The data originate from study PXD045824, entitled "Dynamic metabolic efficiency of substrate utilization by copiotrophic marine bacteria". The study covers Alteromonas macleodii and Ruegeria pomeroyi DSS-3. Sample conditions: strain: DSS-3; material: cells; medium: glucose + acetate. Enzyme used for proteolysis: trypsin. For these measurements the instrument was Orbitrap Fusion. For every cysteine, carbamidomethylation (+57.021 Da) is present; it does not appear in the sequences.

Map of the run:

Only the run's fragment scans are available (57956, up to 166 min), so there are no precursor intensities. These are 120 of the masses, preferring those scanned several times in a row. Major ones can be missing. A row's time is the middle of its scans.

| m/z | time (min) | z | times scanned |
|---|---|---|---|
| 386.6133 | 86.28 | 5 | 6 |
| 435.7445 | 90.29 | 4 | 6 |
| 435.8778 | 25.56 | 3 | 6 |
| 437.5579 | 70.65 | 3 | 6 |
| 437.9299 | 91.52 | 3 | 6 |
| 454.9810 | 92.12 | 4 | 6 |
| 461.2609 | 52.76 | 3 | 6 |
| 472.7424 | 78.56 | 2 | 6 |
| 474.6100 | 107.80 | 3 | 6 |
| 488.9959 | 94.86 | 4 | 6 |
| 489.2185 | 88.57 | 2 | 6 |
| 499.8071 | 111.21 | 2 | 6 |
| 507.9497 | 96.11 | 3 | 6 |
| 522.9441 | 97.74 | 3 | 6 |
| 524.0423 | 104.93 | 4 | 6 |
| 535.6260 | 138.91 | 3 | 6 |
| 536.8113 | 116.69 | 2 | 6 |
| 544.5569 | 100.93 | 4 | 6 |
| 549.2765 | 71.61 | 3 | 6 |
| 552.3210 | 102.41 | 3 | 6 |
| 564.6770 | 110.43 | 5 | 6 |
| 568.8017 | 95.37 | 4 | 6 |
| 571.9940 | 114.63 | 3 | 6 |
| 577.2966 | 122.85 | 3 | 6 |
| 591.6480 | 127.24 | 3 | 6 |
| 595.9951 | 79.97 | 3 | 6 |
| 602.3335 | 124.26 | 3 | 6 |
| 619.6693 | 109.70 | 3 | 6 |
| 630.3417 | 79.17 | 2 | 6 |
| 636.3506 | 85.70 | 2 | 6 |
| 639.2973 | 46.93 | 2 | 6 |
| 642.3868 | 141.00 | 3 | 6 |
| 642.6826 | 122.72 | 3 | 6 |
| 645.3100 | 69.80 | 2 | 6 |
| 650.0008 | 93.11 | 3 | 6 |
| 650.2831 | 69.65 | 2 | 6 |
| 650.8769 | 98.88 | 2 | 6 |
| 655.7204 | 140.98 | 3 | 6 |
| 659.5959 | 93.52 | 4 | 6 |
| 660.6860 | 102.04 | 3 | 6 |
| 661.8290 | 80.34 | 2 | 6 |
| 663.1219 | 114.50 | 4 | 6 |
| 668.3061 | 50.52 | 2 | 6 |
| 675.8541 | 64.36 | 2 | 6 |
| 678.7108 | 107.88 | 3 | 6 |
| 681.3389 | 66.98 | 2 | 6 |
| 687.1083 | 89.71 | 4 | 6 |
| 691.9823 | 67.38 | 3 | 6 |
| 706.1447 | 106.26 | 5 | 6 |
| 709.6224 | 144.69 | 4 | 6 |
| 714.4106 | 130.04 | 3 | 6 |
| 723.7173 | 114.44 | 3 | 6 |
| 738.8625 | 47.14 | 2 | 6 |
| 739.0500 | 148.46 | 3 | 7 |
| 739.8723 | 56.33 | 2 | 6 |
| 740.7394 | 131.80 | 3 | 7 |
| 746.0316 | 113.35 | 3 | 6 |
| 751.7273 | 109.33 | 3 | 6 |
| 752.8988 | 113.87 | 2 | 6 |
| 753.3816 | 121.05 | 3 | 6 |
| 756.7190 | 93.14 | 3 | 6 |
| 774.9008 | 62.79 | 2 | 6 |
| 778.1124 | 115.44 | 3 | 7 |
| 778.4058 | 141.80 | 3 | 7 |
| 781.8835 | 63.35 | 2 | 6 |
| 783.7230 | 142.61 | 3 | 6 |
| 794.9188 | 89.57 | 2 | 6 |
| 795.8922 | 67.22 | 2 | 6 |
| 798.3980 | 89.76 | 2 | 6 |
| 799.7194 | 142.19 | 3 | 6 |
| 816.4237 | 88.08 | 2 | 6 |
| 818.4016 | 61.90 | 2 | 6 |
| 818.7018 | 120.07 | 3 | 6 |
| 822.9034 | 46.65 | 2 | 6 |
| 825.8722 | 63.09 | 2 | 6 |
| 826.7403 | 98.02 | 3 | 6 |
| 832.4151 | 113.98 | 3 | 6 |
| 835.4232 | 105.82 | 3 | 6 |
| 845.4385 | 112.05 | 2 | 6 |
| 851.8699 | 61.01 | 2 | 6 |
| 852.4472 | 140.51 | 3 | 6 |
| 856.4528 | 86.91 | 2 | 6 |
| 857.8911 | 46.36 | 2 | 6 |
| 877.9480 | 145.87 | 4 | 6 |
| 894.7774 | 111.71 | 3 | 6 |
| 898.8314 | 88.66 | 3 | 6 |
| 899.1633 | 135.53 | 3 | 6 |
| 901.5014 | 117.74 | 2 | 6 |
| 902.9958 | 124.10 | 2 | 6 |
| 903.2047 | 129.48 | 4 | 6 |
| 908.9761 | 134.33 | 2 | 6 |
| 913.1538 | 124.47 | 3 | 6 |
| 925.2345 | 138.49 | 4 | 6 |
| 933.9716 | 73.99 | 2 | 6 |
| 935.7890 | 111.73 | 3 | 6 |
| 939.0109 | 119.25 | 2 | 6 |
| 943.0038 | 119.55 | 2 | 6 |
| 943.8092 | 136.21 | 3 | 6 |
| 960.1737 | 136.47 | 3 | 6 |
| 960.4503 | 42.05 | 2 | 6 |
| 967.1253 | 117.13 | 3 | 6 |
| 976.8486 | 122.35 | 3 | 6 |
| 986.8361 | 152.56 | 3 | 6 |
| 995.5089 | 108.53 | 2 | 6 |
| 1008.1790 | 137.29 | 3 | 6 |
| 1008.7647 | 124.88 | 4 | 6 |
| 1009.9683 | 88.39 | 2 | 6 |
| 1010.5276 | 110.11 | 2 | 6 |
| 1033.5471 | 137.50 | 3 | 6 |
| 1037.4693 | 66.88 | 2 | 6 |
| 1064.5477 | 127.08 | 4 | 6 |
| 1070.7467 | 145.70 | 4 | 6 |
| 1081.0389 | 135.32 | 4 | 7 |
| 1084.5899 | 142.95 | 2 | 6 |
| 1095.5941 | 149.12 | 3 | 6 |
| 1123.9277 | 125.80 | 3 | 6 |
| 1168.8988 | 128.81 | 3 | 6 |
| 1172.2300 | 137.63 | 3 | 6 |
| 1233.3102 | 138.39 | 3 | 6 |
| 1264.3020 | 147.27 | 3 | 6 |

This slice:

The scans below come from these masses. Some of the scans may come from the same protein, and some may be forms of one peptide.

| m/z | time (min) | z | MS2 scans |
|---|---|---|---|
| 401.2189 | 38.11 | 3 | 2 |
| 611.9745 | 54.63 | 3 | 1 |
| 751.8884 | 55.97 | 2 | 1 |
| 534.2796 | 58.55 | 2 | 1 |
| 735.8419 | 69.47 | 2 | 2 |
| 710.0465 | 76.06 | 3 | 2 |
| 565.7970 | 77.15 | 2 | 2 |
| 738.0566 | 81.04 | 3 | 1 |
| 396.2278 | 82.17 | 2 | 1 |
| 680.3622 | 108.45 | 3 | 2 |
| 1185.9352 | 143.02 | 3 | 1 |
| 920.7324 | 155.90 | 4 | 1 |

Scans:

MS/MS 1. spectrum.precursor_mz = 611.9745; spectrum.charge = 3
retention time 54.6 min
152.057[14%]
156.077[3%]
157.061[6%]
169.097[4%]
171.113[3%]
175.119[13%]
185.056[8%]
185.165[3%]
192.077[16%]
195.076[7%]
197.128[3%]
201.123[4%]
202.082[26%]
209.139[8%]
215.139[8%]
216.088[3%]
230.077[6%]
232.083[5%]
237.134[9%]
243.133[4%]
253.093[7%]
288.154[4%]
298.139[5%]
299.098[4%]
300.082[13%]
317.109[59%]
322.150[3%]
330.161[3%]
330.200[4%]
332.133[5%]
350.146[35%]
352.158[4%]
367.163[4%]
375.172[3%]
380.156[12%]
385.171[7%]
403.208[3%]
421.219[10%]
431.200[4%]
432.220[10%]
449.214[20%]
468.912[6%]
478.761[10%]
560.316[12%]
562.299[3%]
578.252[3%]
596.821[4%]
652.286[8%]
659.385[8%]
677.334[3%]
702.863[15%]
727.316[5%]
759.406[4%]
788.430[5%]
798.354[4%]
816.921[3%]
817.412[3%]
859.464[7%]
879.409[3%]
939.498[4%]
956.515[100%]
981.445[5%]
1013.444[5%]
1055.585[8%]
Matched peaks:
mz,ion
169.097,internal-PA
175.119,y1
185.056,b2-NH3
197.128,internal-VP
202.082,b2
209.139,internal-HV-CO
230.077,internal-ND
237.134,internal-HV
253.093,internal-DH
298.139,internal-PAE
299.098,b3-H2O
300.082,b3-NH3
317.109,b3
350.146,internal-PDH
352.158,internal-DHV
432.220,y3
449.214,internal-PDHV
478.761,y8++
560.316,y4
596.821,y10++
659.385,y5
702.863,y12++
759.406,y13++
788.430,y6
816.921,y14++
859.464,y7
956.515,y8
1055.585,y9
ID: SNDLPDHVPAEVKQER, 0.99

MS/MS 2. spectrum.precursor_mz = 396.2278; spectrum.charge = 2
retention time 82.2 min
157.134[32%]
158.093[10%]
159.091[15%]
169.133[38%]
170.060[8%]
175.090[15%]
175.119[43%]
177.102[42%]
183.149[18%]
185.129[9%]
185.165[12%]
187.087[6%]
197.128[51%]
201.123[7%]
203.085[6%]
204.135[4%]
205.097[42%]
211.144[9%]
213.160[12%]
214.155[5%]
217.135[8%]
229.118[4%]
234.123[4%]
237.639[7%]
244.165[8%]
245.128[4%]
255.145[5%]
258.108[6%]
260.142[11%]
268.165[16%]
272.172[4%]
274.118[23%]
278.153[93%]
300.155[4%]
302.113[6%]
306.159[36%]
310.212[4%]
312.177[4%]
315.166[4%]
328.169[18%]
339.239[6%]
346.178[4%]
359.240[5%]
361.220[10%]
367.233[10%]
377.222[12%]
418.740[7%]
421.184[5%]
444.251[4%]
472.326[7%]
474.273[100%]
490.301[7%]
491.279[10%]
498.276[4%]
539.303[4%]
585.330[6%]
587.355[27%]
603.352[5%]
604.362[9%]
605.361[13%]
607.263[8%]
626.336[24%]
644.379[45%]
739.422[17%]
Matched peaks:
mz,ion
177.102,a2
187.087,b2-H2O
205.097,b2
237.639,y4++
260.142,y2-H2O
268.165,internal-GLP
278.153,y2
310.212,internal-LPV
328.169,internal-PVM
367.233,internal-GLPV
377.222,y3
474.273,y4
587.355,y5
644.379,y6
ID: FGLPVMK, 0.99

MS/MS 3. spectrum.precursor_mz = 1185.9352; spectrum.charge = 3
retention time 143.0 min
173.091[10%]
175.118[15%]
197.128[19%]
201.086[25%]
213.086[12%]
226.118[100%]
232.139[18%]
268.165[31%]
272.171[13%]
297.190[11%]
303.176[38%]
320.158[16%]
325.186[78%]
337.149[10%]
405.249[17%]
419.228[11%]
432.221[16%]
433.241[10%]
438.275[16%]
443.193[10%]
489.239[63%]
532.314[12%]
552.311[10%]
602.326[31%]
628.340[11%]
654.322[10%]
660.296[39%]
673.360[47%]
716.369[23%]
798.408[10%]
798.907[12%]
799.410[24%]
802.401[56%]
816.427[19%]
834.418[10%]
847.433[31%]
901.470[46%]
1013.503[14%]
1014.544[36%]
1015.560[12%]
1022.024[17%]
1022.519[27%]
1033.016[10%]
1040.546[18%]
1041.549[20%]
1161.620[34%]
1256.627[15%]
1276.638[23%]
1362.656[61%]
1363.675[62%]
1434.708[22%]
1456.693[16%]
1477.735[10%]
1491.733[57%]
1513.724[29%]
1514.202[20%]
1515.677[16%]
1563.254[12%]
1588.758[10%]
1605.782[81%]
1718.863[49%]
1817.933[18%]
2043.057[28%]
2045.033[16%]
Matched peaks: no assignments
ID: no reliable match

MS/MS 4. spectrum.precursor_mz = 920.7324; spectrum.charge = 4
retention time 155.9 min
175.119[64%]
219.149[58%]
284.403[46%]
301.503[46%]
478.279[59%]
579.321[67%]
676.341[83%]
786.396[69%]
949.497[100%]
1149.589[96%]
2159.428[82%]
Matched peaks:
mz,ion
175.119,y1
478.279,b5
ID: AGHLVAVEDLVVEPARPAGQDSHMALRETEAAIAR, 0.60; alternatively FVAESTLLSQQFVVNPDLTVGAAAAEAGAEITGFVR as its M+1 isotope, 0.15
More than one peptide fits the precursor and some of the fragments.

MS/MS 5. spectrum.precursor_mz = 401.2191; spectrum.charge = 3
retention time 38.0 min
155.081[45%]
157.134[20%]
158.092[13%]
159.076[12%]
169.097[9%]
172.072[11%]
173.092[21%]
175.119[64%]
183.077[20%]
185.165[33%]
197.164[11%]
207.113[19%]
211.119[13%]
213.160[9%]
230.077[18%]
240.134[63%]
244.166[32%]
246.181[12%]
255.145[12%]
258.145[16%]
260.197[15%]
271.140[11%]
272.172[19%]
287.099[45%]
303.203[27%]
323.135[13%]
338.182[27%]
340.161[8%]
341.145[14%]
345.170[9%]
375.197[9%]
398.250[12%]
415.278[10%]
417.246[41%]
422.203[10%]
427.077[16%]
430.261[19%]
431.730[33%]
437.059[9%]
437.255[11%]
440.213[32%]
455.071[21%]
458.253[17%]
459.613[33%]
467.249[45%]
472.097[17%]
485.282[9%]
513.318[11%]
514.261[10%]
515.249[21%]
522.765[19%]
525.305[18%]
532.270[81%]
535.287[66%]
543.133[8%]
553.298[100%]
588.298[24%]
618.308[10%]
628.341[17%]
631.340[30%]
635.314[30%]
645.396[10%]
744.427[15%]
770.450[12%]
Matched peaks:
mz,ion
173.092,a2
183.077,b2-H2O
246.181,y2
271.140,internal-NGV
287.099,internal-DNG
303.203,y3
417.246,y4
440.213,b4-H2O
514.261,y5-H2O
515.249,y5-NH3
532.270,y5
553.298,b5-H2O
631.340,y6
744.427,y7
ID: EAEKLVDNGVK, 0.99

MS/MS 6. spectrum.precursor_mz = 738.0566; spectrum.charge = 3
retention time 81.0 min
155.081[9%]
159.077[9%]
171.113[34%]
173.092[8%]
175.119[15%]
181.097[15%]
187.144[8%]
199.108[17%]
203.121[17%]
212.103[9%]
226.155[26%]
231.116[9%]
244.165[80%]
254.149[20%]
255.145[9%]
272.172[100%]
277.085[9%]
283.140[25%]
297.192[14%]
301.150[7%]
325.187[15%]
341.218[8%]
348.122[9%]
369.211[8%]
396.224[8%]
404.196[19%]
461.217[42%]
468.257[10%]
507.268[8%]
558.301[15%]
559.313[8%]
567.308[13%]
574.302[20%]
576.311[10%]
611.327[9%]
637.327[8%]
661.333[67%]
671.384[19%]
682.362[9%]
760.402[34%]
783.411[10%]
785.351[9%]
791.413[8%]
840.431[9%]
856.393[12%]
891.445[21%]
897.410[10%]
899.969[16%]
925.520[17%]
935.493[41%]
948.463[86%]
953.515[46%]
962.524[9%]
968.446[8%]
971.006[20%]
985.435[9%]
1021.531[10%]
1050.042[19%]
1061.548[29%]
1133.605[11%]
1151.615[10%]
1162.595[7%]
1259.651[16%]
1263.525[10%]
Matched peaks:
mz,ion
155.081,internal-PG
159.077,internal-GT
171.113,b2
173.092,internal-TA
181.097,internal-PT-H2O
199.108,internal-PT
203.121,internal-MV-CO
226.155,y2-H2O
231.116,internal-MV
244.165,y2
254.149,b3-H2O
283.140,internal-PGQ
301.150,internal-GTAA
325.187,b4-H2O
369.211,internal-PTIG
396.224,b5-H2O
404.196,y3
461.217,y4
468.257,b10-H2O++
567.308,b12-H2O++
574.302,y5
576.311,b12++
661.333,y6
671.384,b7
760.402,y7
891.445,y8
899.969,y17++
925.520,a10
935.493,y18++
948.463,y9
953.515,b10
971.006,y19++
1021.531,y20++
1050.042,y21++
1061.548,y10
1133.605,b12-H2O
1151.615,b12
1162.595,y11
1259.651,y12
ID: LGTAATRPGQPTIGMVSLGCPK, 0.99

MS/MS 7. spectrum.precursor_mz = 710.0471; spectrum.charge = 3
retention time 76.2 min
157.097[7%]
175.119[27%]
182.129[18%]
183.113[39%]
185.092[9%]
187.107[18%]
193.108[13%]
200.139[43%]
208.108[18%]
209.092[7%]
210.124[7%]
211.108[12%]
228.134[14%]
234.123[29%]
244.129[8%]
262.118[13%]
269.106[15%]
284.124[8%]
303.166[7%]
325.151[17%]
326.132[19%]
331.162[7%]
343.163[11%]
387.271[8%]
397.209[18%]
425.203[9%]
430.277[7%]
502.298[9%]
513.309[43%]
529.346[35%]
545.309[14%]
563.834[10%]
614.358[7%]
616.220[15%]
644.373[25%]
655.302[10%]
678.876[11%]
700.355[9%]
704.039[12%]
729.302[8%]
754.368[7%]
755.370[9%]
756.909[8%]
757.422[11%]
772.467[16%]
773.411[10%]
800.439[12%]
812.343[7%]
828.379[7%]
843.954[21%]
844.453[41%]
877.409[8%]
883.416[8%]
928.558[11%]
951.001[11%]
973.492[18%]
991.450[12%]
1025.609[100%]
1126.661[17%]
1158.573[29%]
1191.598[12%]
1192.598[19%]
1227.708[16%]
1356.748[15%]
Matched peaks:
mz,ion
157.097,internal-GV
175.119,y1
187.107,internal-VS
200.139,a2
210.124,b2-H2O
211.108,b2-NH3
228.134,b2
244.129,internal-KD
325.151,b3-H2O
326.132,b3-NH3
331.162,internal-VSSG
343.163,b3
425.203,b4-NH3
513.309,y10++
529.346,y5
563.834,y11++
614.358,y12++
644.373,y6
655.302,b7-H2O
678.876,y13++
704.039,precursor-H2O+++
754.368,b8-H2O
772.467,y7
800.439,y16++
843.954,y17++
844.453,y17++ M+1
883.416,b9-H2O
928.558,y9
951.001,y19++
1025.609,y10
1126.661,y11
1227.708,y12
1356.748,y13
ID: QVDVSSGVETTPGVKDAGLIR, 0.99
Probable co-eluting peptide: HMMTDLTPEKDGQINHNMEDDVIR, 4+, precursor 710.58. Ions: b2 269.106, y3 387.271, y4 502.298, b5 616.220, b6 729.302, y7 877.409, y8 991.450

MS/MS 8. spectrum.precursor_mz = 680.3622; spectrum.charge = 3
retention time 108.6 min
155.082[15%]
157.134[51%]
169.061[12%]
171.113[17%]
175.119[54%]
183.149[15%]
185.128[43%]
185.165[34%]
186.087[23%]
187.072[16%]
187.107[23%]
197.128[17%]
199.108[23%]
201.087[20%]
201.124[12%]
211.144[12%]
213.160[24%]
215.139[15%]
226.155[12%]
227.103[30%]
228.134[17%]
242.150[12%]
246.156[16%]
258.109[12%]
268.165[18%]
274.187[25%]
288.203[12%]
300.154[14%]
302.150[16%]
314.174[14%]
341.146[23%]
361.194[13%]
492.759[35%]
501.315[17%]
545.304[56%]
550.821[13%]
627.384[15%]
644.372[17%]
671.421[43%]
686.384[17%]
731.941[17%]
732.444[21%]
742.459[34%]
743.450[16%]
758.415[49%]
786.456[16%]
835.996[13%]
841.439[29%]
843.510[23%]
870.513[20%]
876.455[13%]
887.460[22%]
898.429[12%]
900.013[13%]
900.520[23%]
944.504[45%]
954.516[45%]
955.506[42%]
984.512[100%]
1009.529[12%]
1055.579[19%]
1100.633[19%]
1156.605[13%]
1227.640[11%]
Matched peaks:
mz,ion
175.119,y1
186.087,internal-AGG
226.155,b2
228.134,internal-GGL
242.150,internal-LAG
258.109,internal-GEA
288.203,y2
314.174,y6-NH3++
341.146,internal-PEN
492.759,y9++
545.304,y5
644.372,y6
758.415,y7
841.439,b8
887.460,y8
954.516,b9
984.512,y9
1055.579,b10
ID: KPWMLAGGLTPENVGEAIR, 0.99
Probable co-eluting peptide: VLADLEGANADQTAGINIVR, 3+, precursor 680.69. Ions: b2 213.160, y2 274.187, y4 501.315, y6 671.421, y7 742.459, y8 843.510

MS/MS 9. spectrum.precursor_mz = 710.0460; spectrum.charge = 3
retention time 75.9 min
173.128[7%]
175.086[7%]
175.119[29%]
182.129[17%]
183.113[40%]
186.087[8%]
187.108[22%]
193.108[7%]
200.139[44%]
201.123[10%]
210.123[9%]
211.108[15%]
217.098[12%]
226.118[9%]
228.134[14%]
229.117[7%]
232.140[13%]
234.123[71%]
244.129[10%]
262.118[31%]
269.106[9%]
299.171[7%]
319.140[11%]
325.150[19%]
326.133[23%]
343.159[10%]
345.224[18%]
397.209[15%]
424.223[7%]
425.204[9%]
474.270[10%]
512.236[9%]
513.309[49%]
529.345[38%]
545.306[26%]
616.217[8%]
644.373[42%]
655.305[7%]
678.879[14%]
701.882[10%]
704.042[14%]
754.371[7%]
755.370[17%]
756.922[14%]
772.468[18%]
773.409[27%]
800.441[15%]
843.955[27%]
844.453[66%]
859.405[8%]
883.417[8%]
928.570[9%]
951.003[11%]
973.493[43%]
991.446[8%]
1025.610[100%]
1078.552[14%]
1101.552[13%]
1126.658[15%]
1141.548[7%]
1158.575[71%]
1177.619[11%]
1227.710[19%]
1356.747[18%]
The same precursor as scan 7 and at about the same time. The peaks in common include scan 7's y10++, y11, y12, y13, y13++, y16++, y17++ and y19++.
Matched peaks:
mz,ion
175.119,y1
187.108,internal-VS
200.139,a2
201.123,internal-VE-CO
210.123,b2-H2O
211.108,b2-NH3
228.134,b2
229.117,internal-VE
244.129,internal-KD
325.150,b3-H2O
326.133,b3-NH3
343.159,b3
424.223,b4-H2O
425.204,b4-NH3
512.236,b5-NH3
513.309,y10++
529.345,y5
644.373,y6
655.305,b7-H2O
678.879,y13++
704.042,precursor-H2O+++
754.371,b8-H2O
756.922,y15++
772.468,y7
800.441,y16++
843.955,y17++
883.417,b9-H2O
951.003,y19++
1025.610,y10
1126.658,y11
1227.710,y12
1356.747,y13
ID: QVDVSSGVETTPGVKDAGLIR, 0.99
Probable co-eluting peptide: NFGQEAEVAEIGR, 2+, precursor 710.35. Ions: y2 232.140, b2 262.118, b3 319.140, y3 345.224, y4 474.270, y5 545.306, y8 844.453, y9 973.493, y10 1101.552, y11 1158.575

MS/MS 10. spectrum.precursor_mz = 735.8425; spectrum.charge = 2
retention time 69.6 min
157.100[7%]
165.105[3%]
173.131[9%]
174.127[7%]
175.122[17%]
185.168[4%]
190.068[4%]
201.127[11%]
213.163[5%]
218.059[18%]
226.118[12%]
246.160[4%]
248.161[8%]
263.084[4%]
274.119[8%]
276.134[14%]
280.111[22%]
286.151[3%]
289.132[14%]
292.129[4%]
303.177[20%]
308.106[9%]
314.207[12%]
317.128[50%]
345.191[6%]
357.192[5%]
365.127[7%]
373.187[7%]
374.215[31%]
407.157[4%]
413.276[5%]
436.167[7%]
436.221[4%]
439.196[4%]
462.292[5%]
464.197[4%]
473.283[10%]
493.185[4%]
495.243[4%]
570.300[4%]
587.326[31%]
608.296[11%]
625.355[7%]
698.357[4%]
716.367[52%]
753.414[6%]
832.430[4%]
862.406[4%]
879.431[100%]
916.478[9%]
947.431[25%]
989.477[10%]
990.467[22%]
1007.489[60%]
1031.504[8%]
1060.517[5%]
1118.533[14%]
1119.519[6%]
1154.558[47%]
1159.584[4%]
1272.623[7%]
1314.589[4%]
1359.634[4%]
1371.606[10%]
Matched peaks:
mz,ion
218.059,internal-GC
276.134,internal-FQ
280.111,internal-CF-CO
286.151,y3-NH3
289.132,a3
292.129,internal-QY
303.177,y3
308.106,internal-CF
317.128,b3
357.192,y4-NH3
365.127,internal-GCF
374.215,y4
407.157,internal-YEN
436.167,internal-CFQ
439.196,internal-FQY
464.197,b4
473.283,y5
493.185,internal-GCFQ
495.243,y9-H2O++
570.300,y6-NH3
587.326,y6
698.357,y7-H2O
716.367,y7
862.406,y8-NH3
879.431,y8
989.477,y9-H2O
990.467,y9-NH3
1007.489,y9
1154.558,y10
1314.589,y11
1371.606,y12
ID: VGCFQYENVAGAR, 0.99

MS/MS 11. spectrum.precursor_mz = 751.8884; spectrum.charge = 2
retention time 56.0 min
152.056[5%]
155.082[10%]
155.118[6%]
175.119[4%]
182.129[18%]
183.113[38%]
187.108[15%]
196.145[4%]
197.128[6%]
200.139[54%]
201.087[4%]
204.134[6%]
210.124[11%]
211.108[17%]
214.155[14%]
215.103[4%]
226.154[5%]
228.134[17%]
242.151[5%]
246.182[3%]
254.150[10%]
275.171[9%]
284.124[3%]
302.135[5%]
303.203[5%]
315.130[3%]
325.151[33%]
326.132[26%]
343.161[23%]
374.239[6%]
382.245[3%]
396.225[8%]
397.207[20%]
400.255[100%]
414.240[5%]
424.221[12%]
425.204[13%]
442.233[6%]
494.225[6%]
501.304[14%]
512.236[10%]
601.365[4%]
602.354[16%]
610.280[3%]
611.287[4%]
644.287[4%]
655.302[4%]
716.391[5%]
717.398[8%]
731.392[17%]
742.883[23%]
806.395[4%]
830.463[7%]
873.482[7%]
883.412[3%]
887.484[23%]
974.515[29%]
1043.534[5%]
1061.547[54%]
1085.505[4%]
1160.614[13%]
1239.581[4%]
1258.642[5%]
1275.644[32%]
Compared with scan 9, this peptide measures about 625.35 Da lighter. The peaks in common include scan 9's b2 and b3. Shifted by that mass: scan 9's y10 to 400.255 (y4 here), y11 to 501.304 (y5 here), y12 to 602.354 (y6 here), y13 to 731.392 (y7 here).
Matched peaks:
mz,ion
155.082,internal-PG
187.108,internal-VS
200.139,a2
210.124,b2-H2O
211.108,b2-NH3
215.103,internal-VD
228.134,b2
246.182,y2
254.150,internal-PGV
284.124,internal-DVS-H2O
302.135,internal-DVS
303.203,y3
325.151,b3-H2O
326.132,b3-NH3
343.161,b3
382.245,y4-H2O
400.255,y4
424.221,b4-H2O
425.204,b4-NH3
442.233,b4
501.304,y5
512.236,b5-NH3
602.354,y6
655.302,b7-H2O
731.392,y7
742.883,precursor-H2O++
830.463,y8
883.412,b9-H2O
887.484,y9
974.515,y10
1043.534,y11-H2O
1061.547,y11
1085.505,b11-H2O
1160.614,y12
1239.581,b13-H2O
1275.644,y13
ID: QVDVSSGVETTPGVK, 0.99

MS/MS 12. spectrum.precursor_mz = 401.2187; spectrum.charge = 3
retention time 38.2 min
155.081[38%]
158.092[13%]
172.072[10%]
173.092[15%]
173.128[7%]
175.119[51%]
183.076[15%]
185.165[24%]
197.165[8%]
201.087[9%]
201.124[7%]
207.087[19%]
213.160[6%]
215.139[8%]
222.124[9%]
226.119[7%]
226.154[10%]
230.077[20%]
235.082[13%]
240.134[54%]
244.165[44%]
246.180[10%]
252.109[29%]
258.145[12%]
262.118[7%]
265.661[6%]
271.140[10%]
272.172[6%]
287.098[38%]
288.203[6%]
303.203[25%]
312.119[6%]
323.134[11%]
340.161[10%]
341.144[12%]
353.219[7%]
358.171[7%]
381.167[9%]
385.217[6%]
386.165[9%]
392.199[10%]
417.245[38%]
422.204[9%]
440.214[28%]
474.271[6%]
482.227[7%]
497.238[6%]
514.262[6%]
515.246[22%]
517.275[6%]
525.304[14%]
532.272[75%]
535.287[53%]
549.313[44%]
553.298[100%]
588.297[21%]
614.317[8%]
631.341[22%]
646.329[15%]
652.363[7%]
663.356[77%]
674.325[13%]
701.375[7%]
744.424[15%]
Same precursor as scan 5 and at about the same time. The peaks in common include that scan's y2, y3, y4, y5, y6 and y7.
Matched peaks:
mz,ion
173.092,a2
183.076,b2-H2O
201.087,b2
246.180,y2
271.140,internal-NGV
287.098,internal-DNG
303.203,y3
312.119,b3-H2O
386.165,internal-VDNG
417.245,y4
440.214,b4-H2O
514.262,y5-H2O
515.246,y5-NH3
532.272,y5
553.298,b5-H2O
614.317,y6-NH3
631.341,y6
652.363,b6-H2O
744.424,y7
ID: EAEKLVDNGVK, 0.99

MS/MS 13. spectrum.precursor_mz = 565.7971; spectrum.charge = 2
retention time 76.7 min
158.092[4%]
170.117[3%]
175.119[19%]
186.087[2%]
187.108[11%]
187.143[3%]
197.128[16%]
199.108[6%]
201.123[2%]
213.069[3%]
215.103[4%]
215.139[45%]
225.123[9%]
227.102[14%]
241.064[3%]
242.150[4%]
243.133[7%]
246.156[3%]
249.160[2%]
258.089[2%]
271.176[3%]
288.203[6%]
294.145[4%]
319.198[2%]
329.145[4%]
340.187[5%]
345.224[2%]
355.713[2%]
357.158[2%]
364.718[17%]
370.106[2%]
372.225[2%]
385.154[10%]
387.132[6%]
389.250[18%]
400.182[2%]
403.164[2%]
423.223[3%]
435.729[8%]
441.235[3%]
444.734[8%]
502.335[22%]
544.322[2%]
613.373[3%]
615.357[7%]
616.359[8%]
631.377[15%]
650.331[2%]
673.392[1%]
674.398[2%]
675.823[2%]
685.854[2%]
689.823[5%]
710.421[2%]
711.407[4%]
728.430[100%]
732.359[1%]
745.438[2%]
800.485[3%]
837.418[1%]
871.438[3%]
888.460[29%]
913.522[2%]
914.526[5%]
Matched peaks:
mz,ion
158.092,y1-NH3
175.119,y1
199.108,internal-PE-CO
215.139,a2
225.123,b2-H2O
227.102,internal-PE
243.133,b2
258.089,internal-CP
271.176,y2-NH3
288.203,y2
340.187,internal-PEI
355.713,y6-H2O++
364.718,y6++
372.225,y3-NH3
385.154,b3-H2O
387.132,internal-CPE
389.250,y3
403.164,b3
435.729,y7-H2O++
441.235,internal-PEIT
444.734,y7++
502.335,y4
631.377,y5
710.421,y6-H2O
711.407,y6-NH3
728.430,y6
871.438,y7-NH3
888.460,y7
ID: EICPEITLR, 0.99
Probable co-eluting peptide: DVNALAQQLR, 2+, precursor 564.31. Ions: b2 215.103, b3 329.145, b4 400.182, y4 544.322, y5 615.357, y8 913.522

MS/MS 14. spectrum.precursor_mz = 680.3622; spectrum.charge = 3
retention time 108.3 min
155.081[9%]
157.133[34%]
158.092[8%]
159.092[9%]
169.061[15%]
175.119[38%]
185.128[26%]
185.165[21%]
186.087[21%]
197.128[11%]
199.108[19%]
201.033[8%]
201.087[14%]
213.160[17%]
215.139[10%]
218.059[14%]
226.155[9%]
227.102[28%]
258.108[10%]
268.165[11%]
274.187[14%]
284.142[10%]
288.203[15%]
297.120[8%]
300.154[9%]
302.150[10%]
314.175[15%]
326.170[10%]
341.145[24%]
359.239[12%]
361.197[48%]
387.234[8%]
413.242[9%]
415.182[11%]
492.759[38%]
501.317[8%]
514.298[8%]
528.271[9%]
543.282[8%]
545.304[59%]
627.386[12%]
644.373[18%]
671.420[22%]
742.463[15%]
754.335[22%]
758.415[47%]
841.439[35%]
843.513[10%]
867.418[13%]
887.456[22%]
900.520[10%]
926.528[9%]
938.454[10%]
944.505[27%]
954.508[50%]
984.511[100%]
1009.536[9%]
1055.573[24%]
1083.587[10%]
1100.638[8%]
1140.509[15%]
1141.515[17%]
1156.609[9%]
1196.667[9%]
The same precursor as scan 8 and at about the same time. The peaks in common include scan 8's y1, y2, y5, y6, y7, y8, y9 and y9++.
Matched peaks:
mz,ion
157.133,internal-LA-CO
158.092,y1-NH3
159.092,Imm-W
175.119,y1
185.128,internal-LA
186.087,internal-AGG
197.128,internal-LT-H2O
199.108,internal-TP
201.087,internal-EA
215.139,internal-LT
226.155,b2
227.102,internal-PE
258.108,internal-GEA
284.142,internal-PW
288.203,y2
314.175,y6-NH3++
341.145,internal-PEN
359.239,y3
415.182,internal-PWM
492.759,y9++
545.304,y5
644.373,y6
758.415,y7
841.439,b8
887.456,y8
984.511,y9
1055.573,b10
ID: KPWMLAGGLTPENVGEAIR, 0.99

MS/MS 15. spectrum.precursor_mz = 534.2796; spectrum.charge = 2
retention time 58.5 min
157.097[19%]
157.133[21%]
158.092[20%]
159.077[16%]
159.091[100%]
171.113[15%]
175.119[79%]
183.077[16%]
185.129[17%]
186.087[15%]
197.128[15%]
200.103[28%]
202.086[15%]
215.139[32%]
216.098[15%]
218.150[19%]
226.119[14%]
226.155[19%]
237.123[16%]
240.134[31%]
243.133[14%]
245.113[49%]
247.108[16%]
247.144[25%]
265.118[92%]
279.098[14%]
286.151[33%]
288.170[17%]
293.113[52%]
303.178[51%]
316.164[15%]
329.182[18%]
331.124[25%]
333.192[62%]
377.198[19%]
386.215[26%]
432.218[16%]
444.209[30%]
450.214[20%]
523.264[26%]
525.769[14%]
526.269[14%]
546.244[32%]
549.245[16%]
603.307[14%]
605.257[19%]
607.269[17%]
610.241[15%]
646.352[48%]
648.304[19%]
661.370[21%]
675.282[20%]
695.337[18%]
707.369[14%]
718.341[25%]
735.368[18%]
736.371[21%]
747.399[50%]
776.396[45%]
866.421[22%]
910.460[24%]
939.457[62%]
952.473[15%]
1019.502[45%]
Matched peaks:
mz,ion
159.091,Imm-W
316.164,y2-NH3
329.182,internal-TNL
331.124,internal-DTN
333.192,y2
444.209,internal-DTNL
525.769,precursor-NH3++
526.269,precursor-NH3++ M+1
605.257,b5-NH3
661.370,y5
707.369,a6
718.341,b6-NH3
735.368,b6
776.396,y6
939.457,y7
ID: KYDTNLWK, 0.99

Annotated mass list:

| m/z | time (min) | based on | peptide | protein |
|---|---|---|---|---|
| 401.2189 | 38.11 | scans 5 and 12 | EAEKLVDNGVK | rimO |
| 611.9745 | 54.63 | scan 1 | SNDLPDHVPAEVKQER | rimO |
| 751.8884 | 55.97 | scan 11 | QVDVSSGVETTPGVK | trpF |
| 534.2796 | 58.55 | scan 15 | KYDTNLWK | rimO |
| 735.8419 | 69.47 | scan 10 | VGCFQYENVAGAR | rimO |
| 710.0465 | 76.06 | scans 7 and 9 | QVDVSSGVETTPGVKDAGLIR | trpF |
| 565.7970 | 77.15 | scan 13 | EICPEITLR | rimO |
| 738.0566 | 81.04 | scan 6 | LGTAATRPGQPTIGMVSLGCPK | rimO |
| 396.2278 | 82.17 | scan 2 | FGLPVMK | trpF |
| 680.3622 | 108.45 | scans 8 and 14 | KPWMLAGGLTPENVGEAIR | trpF |
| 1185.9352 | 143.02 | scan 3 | unassigned | - |
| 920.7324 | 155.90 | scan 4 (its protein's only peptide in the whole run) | AGHLVAVEDLVVEPARPAGQDSHMALRETEAAIAR (uncertain) | RNA polymerase sigma-70 factor, ECF family (Q5LNS8), if the peptide is right (rests on one peptide) |

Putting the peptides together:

- Scans 1, 5, 6, 10, 12, 13 and 15: 6 peptides of Ribosomal protein uS12 methylthiotransferase RimO (rimO, Q5LUV8). These scans cover residues 21-42, 199-209, 226-233, 317-325 and 355-383 of its 466 residues.
- Scans 2, 7, 8, 9, 11 and 14: 4 peptides of N-(5'-phosphoribosyl)anthranilate isomerase (trpF, Q5LV96). These scans cover residues 101-107, 163-181 and 187-207 of its 216 residues.